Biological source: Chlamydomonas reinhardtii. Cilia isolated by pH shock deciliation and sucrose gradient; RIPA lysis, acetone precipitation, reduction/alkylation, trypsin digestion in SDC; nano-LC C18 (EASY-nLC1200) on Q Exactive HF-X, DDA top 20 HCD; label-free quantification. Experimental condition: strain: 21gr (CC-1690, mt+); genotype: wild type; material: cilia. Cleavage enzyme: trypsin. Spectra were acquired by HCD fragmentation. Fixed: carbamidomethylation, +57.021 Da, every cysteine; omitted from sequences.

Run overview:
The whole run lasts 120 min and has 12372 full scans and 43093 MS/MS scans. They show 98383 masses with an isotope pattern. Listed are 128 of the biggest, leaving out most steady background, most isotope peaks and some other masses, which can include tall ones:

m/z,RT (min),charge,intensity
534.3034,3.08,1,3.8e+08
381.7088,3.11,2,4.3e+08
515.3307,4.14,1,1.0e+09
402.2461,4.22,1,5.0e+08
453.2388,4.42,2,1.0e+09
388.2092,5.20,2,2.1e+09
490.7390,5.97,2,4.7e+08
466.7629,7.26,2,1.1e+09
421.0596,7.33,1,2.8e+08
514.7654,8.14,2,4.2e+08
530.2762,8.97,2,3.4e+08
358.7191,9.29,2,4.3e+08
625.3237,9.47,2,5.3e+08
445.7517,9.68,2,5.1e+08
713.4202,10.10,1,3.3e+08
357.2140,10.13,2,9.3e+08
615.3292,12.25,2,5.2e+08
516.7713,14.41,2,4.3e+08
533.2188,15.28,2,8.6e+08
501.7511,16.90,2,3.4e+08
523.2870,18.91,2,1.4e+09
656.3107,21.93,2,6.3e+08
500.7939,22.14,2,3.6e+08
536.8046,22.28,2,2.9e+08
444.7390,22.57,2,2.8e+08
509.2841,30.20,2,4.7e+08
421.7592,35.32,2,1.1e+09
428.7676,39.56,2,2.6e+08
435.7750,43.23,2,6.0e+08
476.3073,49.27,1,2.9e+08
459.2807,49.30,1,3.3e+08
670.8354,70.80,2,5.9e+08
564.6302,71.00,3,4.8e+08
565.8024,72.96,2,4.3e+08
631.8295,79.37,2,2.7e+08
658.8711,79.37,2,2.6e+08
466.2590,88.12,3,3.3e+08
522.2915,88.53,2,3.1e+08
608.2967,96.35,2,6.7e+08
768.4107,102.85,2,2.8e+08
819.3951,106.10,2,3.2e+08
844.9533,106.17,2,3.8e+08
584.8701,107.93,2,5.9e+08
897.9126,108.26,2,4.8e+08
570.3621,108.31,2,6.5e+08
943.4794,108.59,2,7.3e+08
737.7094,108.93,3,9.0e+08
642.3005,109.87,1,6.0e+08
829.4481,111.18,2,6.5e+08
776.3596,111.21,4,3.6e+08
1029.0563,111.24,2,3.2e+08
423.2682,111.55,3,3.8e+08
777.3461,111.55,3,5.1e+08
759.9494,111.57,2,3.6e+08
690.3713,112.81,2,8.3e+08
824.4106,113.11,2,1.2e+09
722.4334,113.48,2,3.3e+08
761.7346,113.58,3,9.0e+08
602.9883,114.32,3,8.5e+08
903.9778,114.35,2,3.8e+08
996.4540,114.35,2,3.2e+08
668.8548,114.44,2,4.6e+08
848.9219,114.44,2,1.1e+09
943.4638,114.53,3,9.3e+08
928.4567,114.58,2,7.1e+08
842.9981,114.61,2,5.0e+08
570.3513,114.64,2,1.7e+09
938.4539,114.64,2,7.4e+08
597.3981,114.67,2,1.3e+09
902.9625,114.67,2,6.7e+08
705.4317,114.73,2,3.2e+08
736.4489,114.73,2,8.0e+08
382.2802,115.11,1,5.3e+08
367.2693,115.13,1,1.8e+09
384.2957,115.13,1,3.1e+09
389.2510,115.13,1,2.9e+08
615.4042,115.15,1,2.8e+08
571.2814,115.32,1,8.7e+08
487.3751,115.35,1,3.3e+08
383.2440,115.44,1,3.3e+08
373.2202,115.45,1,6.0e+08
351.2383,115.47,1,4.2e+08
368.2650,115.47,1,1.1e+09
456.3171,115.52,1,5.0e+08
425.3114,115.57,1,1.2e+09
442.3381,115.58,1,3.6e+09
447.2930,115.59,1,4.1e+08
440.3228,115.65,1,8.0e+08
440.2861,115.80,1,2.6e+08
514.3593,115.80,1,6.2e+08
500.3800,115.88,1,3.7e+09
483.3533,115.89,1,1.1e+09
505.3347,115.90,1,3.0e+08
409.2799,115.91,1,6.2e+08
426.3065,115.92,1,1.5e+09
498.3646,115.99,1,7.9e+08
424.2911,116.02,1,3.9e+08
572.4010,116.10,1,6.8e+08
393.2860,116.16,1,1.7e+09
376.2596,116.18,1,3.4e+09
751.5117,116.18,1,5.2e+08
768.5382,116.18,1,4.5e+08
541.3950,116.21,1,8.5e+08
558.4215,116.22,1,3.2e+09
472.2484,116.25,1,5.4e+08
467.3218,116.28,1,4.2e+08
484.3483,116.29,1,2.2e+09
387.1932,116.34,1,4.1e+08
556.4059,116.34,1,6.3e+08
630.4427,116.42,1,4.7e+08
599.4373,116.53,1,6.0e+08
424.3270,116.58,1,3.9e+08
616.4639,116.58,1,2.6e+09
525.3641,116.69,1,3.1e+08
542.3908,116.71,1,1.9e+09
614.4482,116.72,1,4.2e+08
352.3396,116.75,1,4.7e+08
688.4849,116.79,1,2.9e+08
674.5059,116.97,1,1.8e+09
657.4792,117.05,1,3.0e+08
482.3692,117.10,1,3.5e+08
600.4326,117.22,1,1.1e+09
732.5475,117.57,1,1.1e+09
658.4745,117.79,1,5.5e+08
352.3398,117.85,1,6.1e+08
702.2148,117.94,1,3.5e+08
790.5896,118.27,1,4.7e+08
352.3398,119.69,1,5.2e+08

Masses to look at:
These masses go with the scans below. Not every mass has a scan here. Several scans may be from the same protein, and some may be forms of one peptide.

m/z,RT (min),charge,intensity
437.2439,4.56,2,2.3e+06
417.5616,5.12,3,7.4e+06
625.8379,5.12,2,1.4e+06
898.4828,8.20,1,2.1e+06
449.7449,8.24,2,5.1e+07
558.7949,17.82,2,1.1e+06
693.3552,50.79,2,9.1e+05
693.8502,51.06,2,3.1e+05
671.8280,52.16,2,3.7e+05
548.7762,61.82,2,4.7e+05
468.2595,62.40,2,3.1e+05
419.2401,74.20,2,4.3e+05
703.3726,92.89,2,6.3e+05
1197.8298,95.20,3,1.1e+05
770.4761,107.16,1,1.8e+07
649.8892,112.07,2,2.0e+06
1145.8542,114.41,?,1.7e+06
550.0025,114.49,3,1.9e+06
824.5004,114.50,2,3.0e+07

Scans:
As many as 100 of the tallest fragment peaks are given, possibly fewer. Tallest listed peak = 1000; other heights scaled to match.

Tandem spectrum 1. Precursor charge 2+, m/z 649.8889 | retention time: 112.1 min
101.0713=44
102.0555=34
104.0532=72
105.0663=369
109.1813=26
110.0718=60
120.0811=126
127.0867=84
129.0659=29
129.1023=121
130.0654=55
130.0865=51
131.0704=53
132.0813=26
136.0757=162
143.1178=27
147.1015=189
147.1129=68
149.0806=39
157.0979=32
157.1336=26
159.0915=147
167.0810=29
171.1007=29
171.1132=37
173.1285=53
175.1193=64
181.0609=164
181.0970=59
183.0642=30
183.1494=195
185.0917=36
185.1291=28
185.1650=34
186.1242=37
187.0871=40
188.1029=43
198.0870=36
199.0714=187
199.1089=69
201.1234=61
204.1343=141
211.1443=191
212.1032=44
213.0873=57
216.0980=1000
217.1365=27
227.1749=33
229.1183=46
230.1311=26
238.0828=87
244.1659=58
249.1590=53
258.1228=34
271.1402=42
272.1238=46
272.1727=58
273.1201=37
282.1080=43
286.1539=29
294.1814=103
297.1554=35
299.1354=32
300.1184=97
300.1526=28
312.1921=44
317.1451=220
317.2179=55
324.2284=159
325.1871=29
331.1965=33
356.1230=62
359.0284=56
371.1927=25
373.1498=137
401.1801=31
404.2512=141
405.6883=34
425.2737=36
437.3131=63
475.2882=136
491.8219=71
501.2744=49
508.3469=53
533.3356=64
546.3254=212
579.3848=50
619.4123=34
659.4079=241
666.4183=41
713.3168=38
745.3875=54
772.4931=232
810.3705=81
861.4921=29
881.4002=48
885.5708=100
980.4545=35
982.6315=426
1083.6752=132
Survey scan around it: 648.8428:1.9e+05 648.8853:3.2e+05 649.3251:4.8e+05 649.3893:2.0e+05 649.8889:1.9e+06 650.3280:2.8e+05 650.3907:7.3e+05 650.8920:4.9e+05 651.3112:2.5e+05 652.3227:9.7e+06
Plausible peptides:
  SQTPLLLAASLGK, confident
Source protein: Uncharacterized protein (CHLRE_17g702250v5, A0A2K3CP03)
Peak annotations:
216.0980,b2+
982.6315,y10+
659.4079,y7+
772.4931,y8+
317.1451,b3+
546.3254,y6+
183.1494,int(PL-CO)
211.1443,int(PL)
199.0714,b2-NH3+
324.2284,int(PLL)
204.1343,y2+
404.2512,y4+
475.2882,y5+
1083.6752,y11+
129.1023,y1-H2O+
294.1814,int(TPL-H2O)
885.5708,y9+
300.1184,b3-NH3+
491.8219,y10++
199.1089,int(TP)
147.1129,y1+
533.3356,y11-H2O++
437.3131,int(PLLL)
201.1234,int(SL)
181.0970,int(TP-H2O)
317.2179,y3+
173.1285,int(SL-CO)
508.3469,int(PLLLA)
130.0865,y1-NH3+
579.3848,int(PLLLAA)
312.1921,int(TPL)
101.0713,immonium Q
188.1029,a2+
186.1242,y2-H2O+
171.1132,int(LG)
425.2737,int(TPLL)
198.0870,b2-H2O+
227.1749,int(LL)
299.1354,b3-H2O+
185.1291,int(LA)
143.1178,int(LG-CO)
157.1336,int(LA-CO)

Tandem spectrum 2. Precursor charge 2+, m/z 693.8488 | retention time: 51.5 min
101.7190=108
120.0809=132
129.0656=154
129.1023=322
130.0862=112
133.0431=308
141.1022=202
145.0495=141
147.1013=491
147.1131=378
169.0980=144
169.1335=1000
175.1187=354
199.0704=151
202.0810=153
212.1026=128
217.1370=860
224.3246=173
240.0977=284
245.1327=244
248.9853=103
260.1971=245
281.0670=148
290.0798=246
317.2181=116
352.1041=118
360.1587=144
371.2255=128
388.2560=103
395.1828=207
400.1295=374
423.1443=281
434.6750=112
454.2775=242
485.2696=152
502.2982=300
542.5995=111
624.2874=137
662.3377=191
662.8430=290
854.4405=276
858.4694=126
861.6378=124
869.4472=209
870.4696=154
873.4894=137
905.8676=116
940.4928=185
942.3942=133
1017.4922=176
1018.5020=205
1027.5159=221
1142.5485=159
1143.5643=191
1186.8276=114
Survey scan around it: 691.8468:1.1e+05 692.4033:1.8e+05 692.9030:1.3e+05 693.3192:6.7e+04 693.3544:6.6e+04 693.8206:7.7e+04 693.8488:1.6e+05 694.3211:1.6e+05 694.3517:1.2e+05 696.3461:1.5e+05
Plausible peptides:
  LMDSAGTAWHAVK, confident
Source protein: Uncharacterized protein (CHLRE_17g702250v5, A0A2K3CP03)
Peak annotations:
217.1370,a2+
147.1131,y1+
129.1023,y1-H2O+
245.1327,b2+
454.2775,y4+
1027.5159,y10+
869.4472,y8+
395.1828,int(AWH)
940.4928,y9+
1142.5485,y11+
360.1587,b3+
317.2181,y3+
130.0862,y1-NH3+

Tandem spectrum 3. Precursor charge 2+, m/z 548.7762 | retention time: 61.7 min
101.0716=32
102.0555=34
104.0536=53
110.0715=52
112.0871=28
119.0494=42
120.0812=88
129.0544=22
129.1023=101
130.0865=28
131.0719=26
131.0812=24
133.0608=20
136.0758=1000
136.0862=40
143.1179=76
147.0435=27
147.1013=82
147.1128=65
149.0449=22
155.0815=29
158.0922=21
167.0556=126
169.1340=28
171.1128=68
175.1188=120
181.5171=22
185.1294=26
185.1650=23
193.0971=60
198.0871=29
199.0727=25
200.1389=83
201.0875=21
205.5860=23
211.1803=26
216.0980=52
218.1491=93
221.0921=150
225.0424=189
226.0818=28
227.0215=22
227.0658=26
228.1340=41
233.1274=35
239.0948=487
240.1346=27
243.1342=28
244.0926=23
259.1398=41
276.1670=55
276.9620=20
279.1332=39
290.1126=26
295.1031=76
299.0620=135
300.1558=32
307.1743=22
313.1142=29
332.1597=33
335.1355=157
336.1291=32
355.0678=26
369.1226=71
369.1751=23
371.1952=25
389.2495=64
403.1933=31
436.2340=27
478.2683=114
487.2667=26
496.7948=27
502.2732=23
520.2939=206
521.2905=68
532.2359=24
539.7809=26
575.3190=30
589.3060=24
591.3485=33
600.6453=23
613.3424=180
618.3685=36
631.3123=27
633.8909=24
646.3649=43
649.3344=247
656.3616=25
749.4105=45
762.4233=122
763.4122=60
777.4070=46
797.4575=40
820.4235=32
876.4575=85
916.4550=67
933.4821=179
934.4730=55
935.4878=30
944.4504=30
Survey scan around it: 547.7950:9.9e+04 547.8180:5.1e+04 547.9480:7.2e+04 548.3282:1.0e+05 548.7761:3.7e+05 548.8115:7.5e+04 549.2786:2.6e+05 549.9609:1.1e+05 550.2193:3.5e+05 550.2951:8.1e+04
Plausible peptides:
  YGNLEMITR, confident
Source protein: Uncharacterized protein (CHLRE_17g702250v5, A0A2K3CP03)
Peak annotations:
136.0758,immonium Y
649.3344,y5+
520.2939,y4+
933.4821,y8+
335.1355,b3+
221.0921,b2+
762.4233,y6+
175.1188,y1+
876.4575,y7+
200.1389,int(NL-CO)
916.4550,y8-NH3+
389.2495,y3+
193.0971,a2+
276.1670,y2+
104.0536,immonium M
228.1340,int(NL)
259.1398,y2-NH3+
102.0555,immonium E
243.1342,int(LE)
112.0871,immonium R-NH3
158.0922,y1-NH3+

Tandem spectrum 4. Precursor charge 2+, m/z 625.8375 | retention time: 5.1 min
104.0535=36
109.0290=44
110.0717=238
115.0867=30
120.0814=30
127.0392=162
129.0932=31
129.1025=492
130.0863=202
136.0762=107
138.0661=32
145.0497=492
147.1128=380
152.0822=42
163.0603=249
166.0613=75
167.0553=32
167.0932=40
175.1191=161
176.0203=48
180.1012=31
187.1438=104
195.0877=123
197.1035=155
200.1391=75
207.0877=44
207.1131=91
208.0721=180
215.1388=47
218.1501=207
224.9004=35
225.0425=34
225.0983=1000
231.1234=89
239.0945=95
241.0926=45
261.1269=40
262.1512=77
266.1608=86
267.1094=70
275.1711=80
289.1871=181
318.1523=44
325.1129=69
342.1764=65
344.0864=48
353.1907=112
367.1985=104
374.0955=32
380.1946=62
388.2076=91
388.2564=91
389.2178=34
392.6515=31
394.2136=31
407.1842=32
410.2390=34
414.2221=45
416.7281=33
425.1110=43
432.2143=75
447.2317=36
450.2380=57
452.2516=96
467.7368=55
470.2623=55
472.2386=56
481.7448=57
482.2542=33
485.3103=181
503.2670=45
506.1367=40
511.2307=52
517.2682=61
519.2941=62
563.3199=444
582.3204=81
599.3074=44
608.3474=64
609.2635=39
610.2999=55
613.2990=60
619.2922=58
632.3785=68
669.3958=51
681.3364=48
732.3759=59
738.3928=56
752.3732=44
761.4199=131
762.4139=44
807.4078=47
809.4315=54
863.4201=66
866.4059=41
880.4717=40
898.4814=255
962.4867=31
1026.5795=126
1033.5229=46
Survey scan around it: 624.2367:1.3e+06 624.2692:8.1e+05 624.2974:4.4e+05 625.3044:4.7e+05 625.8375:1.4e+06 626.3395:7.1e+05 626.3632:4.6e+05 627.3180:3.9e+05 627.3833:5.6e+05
Plausible peptides:
  SHKHEIMVAAK, confident
Source protein: Dynein light chain roadblock (CHLRE_12g546400v5, A8IY95)
Peak annotations:
225.0983,b2+
129.1025,y1-H2O+
147.1128,y1+
898.4814,y8+
110.0717,immonium H
218.1501,y2+
130.0863,y1-NH3+
289.1871,y3+
197.1035,a2+
761.4199,y7+
1026.5795,y9+
353.1907,b3+
388.2564,y4+
582.3204,y10++
200.1391,y2-H2O+
432.2143,b7++
632.3785,y6+
863.4201,b7+
380.1946,int(HEI)
519.2941,y5+
517.2682,b9++
732.3759,b6+
619.2922,b5+
481.7448,b8++
472.2386,b4-H2O+
511.2307,int(HEIM)
1033.5229,b9+
207.0877,b2-H2O+
880.4717,y8-H2O+
104.0535,immonium M
962.4867,b8+

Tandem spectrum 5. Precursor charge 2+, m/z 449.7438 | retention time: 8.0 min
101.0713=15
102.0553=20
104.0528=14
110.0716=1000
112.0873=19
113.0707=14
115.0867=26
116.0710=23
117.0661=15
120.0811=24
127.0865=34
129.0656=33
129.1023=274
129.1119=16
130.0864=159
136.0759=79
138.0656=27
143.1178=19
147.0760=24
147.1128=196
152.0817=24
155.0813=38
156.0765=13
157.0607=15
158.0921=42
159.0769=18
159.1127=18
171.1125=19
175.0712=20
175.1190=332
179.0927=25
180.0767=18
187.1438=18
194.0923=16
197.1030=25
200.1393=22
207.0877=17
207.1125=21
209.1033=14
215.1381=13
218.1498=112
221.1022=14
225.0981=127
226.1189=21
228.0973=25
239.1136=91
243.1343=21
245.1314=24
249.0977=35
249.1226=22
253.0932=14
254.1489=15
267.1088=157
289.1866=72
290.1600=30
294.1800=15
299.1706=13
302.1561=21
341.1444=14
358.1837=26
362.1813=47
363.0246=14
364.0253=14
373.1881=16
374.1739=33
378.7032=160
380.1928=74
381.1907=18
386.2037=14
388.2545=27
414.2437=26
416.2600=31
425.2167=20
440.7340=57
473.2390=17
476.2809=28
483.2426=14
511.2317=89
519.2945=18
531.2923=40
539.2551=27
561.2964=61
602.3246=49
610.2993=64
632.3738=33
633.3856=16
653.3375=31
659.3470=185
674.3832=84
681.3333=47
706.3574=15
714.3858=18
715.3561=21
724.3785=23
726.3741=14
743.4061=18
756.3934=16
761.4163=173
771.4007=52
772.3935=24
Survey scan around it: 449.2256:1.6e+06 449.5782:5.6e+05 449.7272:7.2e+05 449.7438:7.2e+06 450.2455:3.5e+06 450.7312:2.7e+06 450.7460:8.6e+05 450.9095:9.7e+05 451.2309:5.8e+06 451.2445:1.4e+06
Relative to scan 4, the neutral mass is about 352.19 Da lighter. Recurring here: scan 4's y1+, y2+, y3+, y4+, y5+, y6+ and y7+. Moved by the same mass: that scan's b5+ to 267.1088 (b2+ here), b6+ to 380.1928 (b3+ here), b7+ to 511.2317 (b4+ here), b8+ to 610.2993 (b5+ here), b9+ to 681.3333 (b6+ here).
Plausible peptides:
  HEIMVAAK, confident
Source protein: Dynein light chain roadblock (CHLRE_12g546400v5, A8IY95)
Peak annotations:
110.0716,immonium H
129.1023,y1-H2O+
147.1128,y1+
761.4163,y7+
130.0864,y1-NH3+
267.1088,b2+
218.1498,y2+
239.1136,a2+
511.2317,b4+
380.1928,b3+
289.1866,y3+
610.2993,b5+
440.7340,precursor-H2O++
362.1813,b3-H2O+
681.3333,b6+
249.0977,b2-H2O+
632.3738,y6+
374.1739,int(EIM)
653.3375,a6+
388.2545,y4+
245.1314,int(IM)
200.1393,y2-H2O+
243.1343,int(EI)
102.0553,immonium E
171.1125,int(VA)
143.1178,int(VA-CO)
743.4061,y7-H2O+
519.2945,y5+
473.2390,int(EIMV)
373.1881,int(MVAA)
104.0528,immonium M
215.1381,int(EI-CO)

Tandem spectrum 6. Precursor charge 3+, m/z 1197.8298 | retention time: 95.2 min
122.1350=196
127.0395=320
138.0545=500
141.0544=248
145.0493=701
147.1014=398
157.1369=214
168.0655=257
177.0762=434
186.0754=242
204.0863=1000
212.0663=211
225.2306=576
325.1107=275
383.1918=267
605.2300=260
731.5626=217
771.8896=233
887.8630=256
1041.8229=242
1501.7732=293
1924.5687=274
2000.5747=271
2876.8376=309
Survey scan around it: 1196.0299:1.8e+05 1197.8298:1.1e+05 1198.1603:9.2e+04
Plausible peptides: no confident match

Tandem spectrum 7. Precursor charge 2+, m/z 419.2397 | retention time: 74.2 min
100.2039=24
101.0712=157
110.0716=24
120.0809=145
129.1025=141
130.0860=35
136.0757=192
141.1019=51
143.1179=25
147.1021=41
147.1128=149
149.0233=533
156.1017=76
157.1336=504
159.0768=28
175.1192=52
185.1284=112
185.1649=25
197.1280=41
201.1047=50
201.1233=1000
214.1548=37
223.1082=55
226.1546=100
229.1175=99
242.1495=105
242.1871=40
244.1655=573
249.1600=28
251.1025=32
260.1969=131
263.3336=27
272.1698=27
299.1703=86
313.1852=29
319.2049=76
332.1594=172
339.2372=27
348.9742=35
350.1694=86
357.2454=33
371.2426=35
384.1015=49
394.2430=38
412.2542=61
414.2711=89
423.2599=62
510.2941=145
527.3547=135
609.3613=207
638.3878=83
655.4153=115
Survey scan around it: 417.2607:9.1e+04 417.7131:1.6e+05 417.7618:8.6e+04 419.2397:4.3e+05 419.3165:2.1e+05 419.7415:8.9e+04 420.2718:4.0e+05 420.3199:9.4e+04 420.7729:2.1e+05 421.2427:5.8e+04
Plausible peptides:
  DIVSYLK, confident
Source protein: Uncharacterized protein (CHLRE_17g702250v5, A0A2K3CP03)
Peak annotations:
201.1233,a2+
609.3613,y5+
136.0757,immonium Y
332.1594,int(VSY-H2O)
147.1128,y1+
510.2941,y4+
129.1025,y1-H2O+
260.1969,y2+
229.1175,b2+
350.1694,int(VSY)
423.2599,y3+
242.1871,y2-H2O+
130.0860,y1-NH3+

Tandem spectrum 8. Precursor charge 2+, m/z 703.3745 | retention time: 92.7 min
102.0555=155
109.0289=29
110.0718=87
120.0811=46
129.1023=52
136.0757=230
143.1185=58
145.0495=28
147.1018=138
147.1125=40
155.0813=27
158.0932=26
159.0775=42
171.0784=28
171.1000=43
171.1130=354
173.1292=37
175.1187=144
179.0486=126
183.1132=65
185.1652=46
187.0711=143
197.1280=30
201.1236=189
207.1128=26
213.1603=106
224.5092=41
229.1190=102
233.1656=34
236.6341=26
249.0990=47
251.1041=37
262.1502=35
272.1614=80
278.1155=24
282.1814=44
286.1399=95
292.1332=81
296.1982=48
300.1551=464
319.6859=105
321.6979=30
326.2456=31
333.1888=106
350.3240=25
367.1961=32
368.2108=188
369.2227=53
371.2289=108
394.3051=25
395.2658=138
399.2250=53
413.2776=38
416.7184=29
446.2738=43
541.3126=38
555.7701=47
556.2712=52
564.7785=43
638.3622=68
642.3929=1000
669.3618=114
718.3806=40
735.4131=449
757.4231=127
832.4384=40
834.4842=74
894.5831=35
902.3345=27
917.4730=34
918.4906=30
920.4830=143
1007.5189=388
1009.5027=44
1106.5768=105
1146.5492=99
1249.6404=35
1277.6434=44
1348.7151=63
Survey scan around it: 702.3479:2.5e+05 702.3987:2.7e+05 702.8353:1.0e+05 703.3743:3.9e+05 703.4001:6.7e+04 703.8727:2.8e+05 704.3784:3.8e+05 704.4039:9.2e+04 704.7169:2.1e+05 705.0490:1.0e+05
Plausible peptides:
  LGEVSYDPVLGTR, confident
Source protein: Uncharacterized protein (CHLRE_17g702250v5, A0A2K3CP03)
Peak annotations:
642.3929,y6+
300.1551,b3+
1007.5189,y9+
171.1130,b2+
136.0757,immonium Y
201.1236,int(EV-CO)
102.0555,immonium E
175.1187,y1+
187.0711,int(GE)
920.4830,y8+
757.4231,y7+
371.2289,a4+
213.1603,int(VL)
333.1888,y3+
1106.5768,y10+
229.1190,int(EV)
286.1399,int(GEV)
272.1614,a3+
143.1185,a2+
399.2250,b4+
185.1652,int(VL-CO)
446.2738,y4+
159.0775,int(GT)
251.1041,int(SY)
321.6979,y6++
197.1280,int(PV)
158.0932,y1-NH3+

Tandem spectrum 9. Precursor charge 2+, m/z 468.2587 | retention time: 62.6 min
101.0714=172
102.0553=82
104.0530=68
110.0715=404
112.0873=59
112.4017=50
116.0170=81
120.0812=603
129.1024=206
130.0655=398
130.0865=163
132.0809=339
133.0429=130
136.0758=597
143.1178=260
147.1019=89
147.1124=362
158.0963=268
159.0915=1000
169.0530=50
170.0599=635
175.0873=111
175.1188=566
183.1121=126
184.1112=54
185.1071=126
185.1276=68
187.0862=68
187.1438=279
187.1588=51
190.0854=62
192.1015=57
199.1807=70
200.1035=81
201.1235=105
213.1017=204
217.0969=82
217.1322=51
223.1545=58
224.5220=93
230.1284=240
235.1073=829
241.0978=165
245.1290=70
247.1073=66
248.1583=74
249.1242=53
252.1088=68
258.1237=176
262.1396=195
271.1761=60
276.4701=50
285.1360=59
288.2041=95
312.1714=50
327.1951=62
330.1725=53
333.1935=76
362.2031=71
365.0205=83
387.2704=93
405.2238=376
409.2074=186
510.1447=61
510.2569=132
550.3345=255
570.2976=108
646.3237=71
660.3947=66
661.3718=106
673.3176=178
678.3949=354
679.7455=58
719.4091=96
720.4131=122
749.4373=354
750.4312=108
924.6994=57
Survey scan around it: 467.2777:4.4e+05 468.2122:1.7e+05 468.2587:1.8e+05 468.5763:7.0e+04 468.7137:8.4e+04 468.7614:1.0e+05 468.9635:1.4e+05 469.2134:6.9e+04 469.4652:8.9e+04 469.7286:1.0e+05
Plausible peptides:
  WAQYVLR, confident
Source protein: Uncharacterized protein (CHLRE_17g702250v5, A0A2K3CP03)
Peak annotations:
159.0915,immonium W
136.0758,immonium Y
175.1188,y1+
749.4373,y6+
678.3949,y5+
550.3345,y4+
230.1284,a2+
258.1237,b2+
101.0714,immonium Q
661.3718,y5-NH3+
288.2041,y2+
387.2704,y3+
271.1761,y2-NH3+
112.0873,immonium R-NH3

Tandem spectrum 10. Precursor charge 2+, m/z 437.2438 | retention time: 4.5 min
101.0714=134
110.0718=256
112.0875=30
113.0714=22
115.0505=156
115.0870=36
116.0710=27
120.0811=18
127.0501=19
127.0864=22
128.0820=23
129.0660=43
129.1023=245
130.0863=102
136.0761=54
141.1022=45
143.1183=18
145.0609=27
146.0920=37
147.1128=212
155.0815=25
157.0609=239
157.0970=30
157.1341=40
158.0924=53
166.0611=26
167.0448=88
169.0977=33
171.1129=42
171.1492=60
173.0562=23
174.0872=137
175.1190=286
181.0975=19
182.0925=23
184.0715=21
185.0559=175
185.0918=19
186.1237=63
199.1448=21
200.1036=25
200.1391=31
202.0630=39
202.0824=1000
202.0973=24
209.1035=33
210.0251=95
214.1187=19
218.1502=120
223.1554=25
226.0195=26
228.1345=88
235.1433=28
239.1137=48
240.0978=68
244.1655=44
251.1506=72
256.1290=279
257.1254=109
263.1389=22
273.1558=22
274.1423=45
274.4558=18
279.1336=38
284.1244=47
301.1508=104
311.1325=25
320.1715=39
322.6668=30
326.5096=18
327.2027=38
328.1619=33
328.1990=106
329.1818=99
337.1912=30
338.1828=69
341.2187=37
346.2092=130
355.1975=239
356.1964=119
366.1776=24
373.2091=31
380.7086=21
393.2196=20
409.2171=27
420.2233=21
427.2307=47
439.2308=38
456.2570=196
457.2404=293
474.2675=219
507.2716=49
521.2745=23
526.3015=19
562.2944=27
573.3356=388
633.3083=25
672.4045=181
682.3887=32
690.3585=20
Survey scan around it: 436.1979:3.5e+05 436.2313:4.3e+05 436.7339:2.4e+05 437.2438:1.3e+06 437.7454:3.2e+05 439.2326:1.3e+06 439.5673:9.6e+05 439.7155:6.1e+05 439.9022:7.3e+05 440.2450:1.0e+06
Plausible peptides:
  SNVVQQAK, confident
Source protein: Uncharacterized protein (CHLRE_17g702250v5, A0A2K3CP03)
Peak annotations:
202.0824,b2+
573.3356,y5+
457.2404,y4-NH3+
129.1023,y1-H2O+
474.2675,y4+
147.1128,y1+
456.2570,y4-H2O+
672.4045,y6+
185.0559,b2-NH3+
174.0872,a2+
101.0714,immonium Q
346.2092,y3+
218.1502,y2+
328.1990,y3-H2O+
301.1508,b3+
130.0863,y1-NH3+
329.1818,y3-NH3+
427.2307,int(VQQA)
284.1244,b3-NH3+
327.2027,int(VVQ)
328.1619,int(QQA)
200.1391,y2-H2O+
273.1558,a3+
184.0715,b2-H2O+

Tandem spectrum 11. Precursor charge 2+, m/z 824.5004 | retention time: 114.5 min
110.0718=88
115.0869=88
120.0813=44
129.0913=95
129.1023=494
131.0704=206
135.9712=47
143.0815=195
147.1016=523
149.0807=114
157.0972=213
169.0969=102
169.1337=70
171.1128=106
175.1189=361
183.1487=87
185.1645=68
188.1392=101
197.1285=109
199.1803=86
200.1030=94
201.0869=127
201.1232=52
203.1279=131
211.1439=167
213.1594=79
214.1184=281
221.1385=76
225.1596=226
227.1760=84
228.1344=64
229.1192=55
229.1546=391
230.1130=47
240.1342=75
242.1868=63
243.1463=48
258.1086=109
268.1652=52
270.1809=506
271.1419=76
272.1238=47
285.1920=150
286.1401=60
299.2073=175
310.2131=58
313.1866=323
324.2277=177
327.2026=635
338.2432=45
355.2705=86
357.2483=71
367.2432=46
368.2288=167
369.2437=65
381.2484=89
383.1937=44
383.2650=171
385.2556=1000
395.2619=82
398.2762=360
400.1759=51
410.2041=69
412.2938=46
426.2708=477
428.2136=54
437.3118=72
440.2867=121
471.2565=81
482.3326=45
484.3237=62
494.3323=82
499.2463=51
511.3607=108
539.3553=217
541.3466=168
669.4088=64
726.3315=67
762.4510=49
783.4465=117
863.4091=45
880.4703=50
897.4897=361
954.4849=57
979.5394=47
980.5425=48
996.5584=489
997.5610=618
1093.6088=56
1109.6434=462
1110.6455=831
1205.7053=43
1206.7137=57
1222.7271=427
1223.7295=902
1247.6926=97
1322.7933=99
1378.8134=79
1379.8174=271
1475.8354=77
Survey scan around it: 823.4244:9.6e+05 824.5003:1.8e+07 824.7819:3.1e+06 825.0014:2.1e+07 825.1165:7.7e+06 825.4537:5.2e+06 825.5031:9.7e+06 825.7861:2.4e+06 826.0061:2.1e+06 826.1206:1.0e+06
Plausible peptides:
  GVIGVIIVNNQGVPLR, confident
Source protein: Dynein light chain roadblock (CHLRE_12g546400v5, A8IY95)
Peak annotations:
385.2556,y3+
327.2026,b4+
270.1809,b3+
129.1023,a2+
996.5584,y9+
426.2708,b5+
1109.6434,y10+
1222.7271,y11+
175.1189,y1+
897.4897,y8+
398.2762,a5+
539.3553,b6+
157.0972,b2+
299.2073,a4+
383.2650,int(IGVI)
541.3466,y5+
368.2288,y3-NH3+
440.2867,int(IIVN)
783.4465,y7+
511.3607,a6+
1378.8134,y13+
669.4088,y6+
242.1868,a3+
484.3237,y4+
310.2131,int(VPL)
1206.7137,y11-NH3+ 13C
880.4703,y8-NH3+
980.5425,y9-NH3+ 13C
979.5394,y9-NH3+
367.2432,y3-H2O+
1205.7053,y11-NH3+

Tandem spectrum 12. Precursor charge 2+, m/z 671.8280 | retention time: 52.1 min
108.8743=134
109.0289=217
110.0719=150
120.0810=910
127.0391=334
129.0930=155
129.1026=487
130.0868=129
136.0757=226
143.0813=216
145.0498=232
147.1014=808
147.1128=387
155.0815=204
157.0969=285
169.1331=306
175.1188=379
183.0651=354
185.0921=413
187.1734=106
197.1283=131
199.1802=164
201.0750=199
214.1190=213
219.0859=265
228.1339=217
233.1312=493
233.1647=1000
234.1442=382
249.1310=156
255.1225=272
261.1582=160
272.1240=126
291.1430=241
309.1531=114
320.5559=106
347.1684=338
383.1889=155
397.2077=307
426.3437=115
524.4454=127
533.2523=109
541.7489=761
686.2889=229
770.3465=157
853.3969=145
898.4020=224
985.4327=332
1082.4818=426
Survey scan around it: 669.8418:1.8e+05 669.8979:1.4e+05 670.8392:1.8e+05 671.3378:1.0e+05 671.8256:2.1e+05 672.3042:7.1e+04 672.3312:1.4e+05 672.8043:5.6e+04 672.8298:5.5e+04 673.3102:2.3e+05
Plausible peptides:
  LFPSQCNVYSK, confident
Source protein: Uncharacterized protein (CHLRE_17g702250v5, A0A2K3CP03)
Peak annotations:
233.1647,a2+
120.0810,immonium F
541.7489,y9++
129.1026,y1-H2O+
1082.4818,y9+
147.1128,y1+
234.1442,y2+
985.4327,y8+
397.2077,y3+
686.2889,int(PSQCNV)
136.0757,immonium Y
898.4020,y7+
261.1582,b2+
770.3465,y6+
130.0868,y1-NH3+

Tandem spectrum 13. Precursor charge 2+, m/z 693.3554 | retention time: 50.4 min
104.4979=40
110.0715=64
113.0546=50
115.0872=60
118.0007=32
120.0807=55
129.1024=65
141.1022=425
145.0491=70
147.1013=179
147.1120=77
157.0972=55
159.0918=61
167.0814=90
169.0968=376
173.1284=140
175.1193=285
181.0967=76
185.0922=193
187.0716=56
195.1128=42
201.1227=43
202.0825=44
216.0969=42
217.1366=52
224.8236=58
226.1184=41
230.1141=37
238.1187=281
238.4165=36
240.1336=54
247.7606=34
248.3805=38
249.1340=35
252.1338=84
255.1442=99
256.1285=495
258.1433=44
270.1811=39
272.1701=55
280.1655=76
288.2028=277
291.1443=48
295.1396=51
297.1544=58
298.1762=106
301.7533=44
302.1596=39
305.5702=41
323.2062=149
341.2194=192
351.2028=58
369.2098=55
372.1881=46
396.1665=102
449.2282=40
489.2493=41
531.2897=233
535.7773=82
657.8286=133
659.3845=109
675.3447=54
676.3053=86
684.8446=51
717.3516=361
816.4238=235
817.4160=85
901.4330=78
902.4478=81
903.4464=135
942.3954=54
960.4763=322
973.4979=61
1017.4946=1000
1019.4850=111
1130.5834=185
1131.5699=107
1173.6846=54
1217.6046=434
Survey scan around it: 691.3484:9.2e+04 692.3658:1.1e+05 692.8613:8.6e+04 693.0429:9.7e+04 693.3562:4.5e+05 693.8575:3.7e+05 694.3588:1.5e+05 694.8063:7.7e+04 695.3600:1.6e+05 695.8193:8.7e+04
Plausible peptides:
  APSLGGSVGEGGEIR, confident
Source protein: Uncharacterized protein (CHLRE_17g702250v5, A0A2K3CP03)
Peak annotations:
1017.4946,y11+
256.1285,b3+
1217.6046,y13+
141.1022,a2+
169.0968,b2+
717.3516,y7+
960.4763,y10+
175.1193,y1+
238.1187,b3-H2O+
288.2028,y2+
816.4238,y8+
531.2897,y5+
185.0922,int(PS)
341.2194,a4+
1130.5834,y12+
173.1284,int(SL-CO)
903.4464,y9+
657.8286,y14++
298.1762,int(PSL)
167.0814,int(PS-H2O)
280.1655,int(PSL-H2O)
129.1024,int(VG-CO)
351.2028,b4-H2O+
187.0716,int(GE)
157.0972,int(VG)
369.2098,b4+
240.1336,int(SLG-H2O)
684.8446,precursor-NH3++
202.0825,int(GGS)
258.1433,int(SLG)
201.1227,int(SL)

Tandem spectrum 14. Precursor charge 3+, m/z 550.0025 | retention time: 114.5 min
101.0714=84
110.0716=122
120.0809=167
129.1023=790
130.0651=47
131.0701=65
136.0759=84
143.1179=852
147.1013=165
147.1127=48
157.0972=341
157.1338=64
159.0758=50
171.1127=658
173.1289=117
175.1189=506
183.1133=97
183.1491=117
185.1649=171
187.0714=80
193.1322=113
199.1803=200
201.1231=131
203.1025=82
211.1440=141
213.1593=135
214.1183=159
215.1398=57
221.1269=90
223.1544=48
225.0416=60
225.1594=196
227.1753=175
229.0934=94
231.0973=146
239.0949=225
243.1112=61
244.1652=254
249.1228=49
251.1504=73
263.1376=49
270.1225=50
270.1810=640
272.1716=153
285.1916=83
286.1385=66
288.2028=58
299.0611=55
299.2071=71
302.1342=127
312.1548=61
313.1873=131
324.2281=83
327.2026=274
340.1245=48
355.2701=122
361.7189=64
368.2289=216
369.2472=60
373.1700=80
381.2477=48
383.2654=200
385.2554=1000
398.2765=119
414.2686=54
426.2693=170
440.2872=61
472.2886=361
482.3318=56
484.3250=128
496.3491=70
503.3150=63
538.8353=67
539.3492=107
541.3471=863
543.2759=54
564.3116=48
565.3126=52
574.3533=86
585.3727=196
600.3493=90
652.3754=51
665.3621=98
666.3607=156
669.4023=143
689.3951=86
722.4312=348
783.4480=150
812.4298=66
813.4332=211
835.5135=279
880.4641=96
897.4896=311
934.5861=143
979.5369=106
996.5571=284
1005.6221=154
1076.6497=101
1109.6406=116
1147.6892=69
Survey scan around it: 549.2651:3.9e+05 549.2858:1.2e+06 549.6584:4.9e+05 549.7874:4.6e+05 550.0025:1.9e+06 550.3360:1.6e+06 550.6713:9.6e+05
The same neutral mass as scan 11, in a different charge state and at about the same time. The peaks in common include scan 11's y3+, y4+, y5+, y6+, y7+, y8+, y9+ and y10+.
Plausible peptides:
  GVIGVIIVNNQGVPLR, confident
Source protein: Dynein light chain roadblock (CHLRE_12g546400v5, A8IY95)
Peak annotations:
385.2554,y3+
541.3471,y5+
129.1023,a2+
270.1810,b3+
175.1189,y1+
157.0972,b2+
897.4896,y8+
996.5571,y9+
327.2026,b4+
368.2289,y3-NH3+
383.2654,int(IGVI)
426.2693,b5+
783.4480,y7+
669.4023,y6+
484.3250,y4+
398.2765,a5+
1109.6406,y10+
193.1322,y3++
539.3492,b6+
979.5369,y9-NH3+
880.4641,y8-NH3+
101.0714,immonium Q
299.2071,a4+
440.2872,int(IIVN)
369.2472,int(VIGV)
288.2028,y2+
652.3754,y6-NH3+

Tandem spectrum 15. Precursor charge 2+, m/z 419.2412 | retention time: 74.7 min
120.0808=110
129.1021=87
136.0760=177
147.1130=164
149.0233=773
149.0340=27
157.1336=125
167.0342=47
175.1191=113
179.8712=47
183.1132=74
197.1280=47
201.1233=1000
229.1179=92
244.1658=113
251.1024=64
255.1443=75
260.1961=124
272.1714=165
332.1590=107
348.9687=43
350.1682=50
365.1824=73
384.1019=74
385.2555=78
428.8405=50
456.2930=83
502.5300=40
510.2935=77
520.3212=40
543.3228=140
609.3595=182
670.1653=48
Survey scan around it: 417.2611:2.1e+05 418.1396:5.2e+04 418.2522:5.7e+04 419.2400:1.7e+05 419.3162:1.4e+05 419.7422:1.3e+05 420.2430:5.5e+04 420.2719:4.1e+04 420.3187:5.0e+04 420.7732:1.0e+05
The same precursor as scan 7. The peaks in common include scan 7's b2+, y1+, y2+, y4+ and y5+.
Plausible peptides:
  DIVSYLK, fairly confident
Source protein: Uncharacterized protein (CHLRE_17g702250v5, A0A2K3CP03)
Peak annotations:
201.1233,a2+
609.3595,y5+
136.0760,immonium Y
147.1130,y1+
260.1961,y2+
332.1590,int(VSY-H2O)
229.1179,b2+
129.1021,y1-H2O+
510.2935,y4+
251.1024,int(SY)
350.1682,int(VSY)

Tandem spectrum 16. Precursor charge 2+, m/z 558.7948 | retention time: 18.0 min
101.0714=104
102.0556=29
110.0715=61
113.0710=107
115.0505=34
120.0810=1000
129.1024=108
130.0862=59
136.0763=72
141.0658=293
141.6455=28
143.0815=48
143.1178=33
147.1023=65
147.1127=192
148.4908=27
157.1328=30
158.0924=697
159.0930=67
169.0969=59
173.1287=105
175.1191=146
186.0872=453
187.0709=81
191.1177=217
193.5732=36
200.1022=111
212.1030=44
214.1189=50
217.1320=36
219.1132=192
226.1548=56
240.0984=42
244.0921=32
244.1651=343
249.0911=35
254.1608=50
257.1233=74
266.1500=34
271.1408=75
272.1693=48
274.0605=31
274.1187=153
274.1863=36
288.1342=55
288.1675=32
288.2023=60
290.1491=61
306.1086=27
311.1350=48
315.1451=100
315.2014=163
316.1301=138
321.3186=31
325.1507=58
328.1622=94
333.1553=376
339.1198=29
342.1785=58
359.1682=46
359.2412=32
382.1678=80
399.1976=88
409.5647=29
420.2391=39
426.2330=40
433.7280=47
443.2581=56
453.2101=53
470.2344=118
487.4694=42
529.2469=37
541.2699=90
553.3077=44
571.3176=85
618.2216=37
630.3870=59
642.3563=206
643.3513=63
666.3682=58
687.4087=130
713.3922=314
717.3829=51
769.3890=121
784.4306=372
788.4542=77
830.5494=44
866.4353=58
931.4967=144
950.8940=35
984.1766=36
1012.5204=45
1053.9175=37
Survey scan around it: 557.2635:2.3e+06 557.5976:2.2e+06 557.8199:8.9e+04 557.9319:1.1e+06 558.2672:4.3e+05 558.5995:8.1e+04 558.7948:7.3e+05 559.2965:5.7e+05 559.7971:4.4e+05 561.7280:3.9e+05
Plausible peptides:
  NAFAAAQQAPK, confident
Source protein: Uncharacterized protein (CHLRE_17g702250v5, A0A2K3CP03)
Peak annotations:
120.0810,immonium F
158.0924,a2+
186.0872,b2+
333.1553,b3+
784.4306,y8+
244.1651,y2+
713.3922,y7+
191.1177,int(AF-CO)
642.3563,y6+
147.1127,y1+
219.1132,int(AF)
315.2014,y3+
931.4967,y9+
316.1301,b3-NH3+
200.1022,int(AQ)
129.1024,y1-H2O+
101.0714,immonium Q
315.1451,b3-H2O+
328.1622,int(AQQ)
399.1976,int(AAQQ)
571.3176,y5+
271.1408,int(AAQ)
257.1233,int(QQ)
290.1491,int(AFA)
130.0862,y1-NH3+
169.0969,int(AP)
342.1785,int(AAAQ)
226.1548,y2-H2O+
443.2581,y4+
214.1189,int(AAA)
143.0815,int(AA)
426.2330,y4-NH3+

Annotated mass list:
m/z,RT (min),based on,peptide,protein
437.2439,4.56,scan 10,SNVVQQAK,Uncharacterized protein (A0A2K3CP03)
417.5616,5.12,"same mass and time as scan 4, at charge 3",SHKHEIMVAAK,Dynein light chain roadblock (A8IY95)
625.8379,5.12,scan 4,SHKHEIMVAAK,Dynein light chain roadblock (A8IY95)
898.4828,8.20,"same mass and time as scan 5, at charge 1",HEIMVAAK,Dynein light chain roadblock (A8IY95)
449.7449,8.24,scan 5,HEIMVAAK,Dynein light chain roadblock (A8IY95)
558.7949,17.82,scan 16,NAFAAAQQAPK,Uncharacterized protein (A0A2K3CP03)
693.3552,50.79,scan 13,APSLGGSVGEGGEIR,Uncharacterized protein (A0A2K3CP03)
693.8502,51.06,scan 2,LMDSAGTAWHAVK,Uncharacterized protein (A0A2K3CP03)
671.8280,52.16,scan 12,LFPSQCNVYSK,Uncharacterized protein (A0A2K3CP03)
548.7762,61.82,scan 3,YGNLEMITR,Uncharacterized protein (A0A2K3CP03)
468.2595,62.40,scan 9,WAQYVLR,Uncharacterized protein (A0A2K3CP03)
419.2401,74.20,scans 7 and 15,DIVSYLK,Uncharacterized protein (A0A2K3CP03)
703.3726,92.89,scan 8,LGEVSYDPVLGTR,Uncharacterized protein (A0A2K3CP03)
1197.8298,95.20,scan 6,unknown,-
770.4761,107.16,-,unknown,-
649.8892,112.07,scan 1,SQTPLLLAASLGK,Uncharacterized protein (A0A2K3CP03)
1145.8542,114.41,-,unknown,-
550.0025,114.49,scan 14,GVIGVIIVNNQGVPLR,Dynein light chain roadblock (A8IY95)
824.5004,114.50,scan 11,GVIGVIIVNNQGVPLR,Dynein light chain roadblock (A8IY95)

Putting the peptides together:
- Scans 1, 2, 3, 7, 8, 9, 10, 12, 13, 15 and 16: 10 peptides of Uncharacterized protein (CHLRE_17g702250v5, A0A2K3CP03). These scans cover residues 29-69, 181-187, 235-247, 777-787, 824-838, 1128-1134 and 1149-1161 of its 1206 residues.
- Scans 4, 5, 11 and 14: 3 peptides of Dynein light chain roadblock (CHLRE_12g546400v5, A8IY95). These scans cover residues 16-31 and 74-84 of its 100 residues.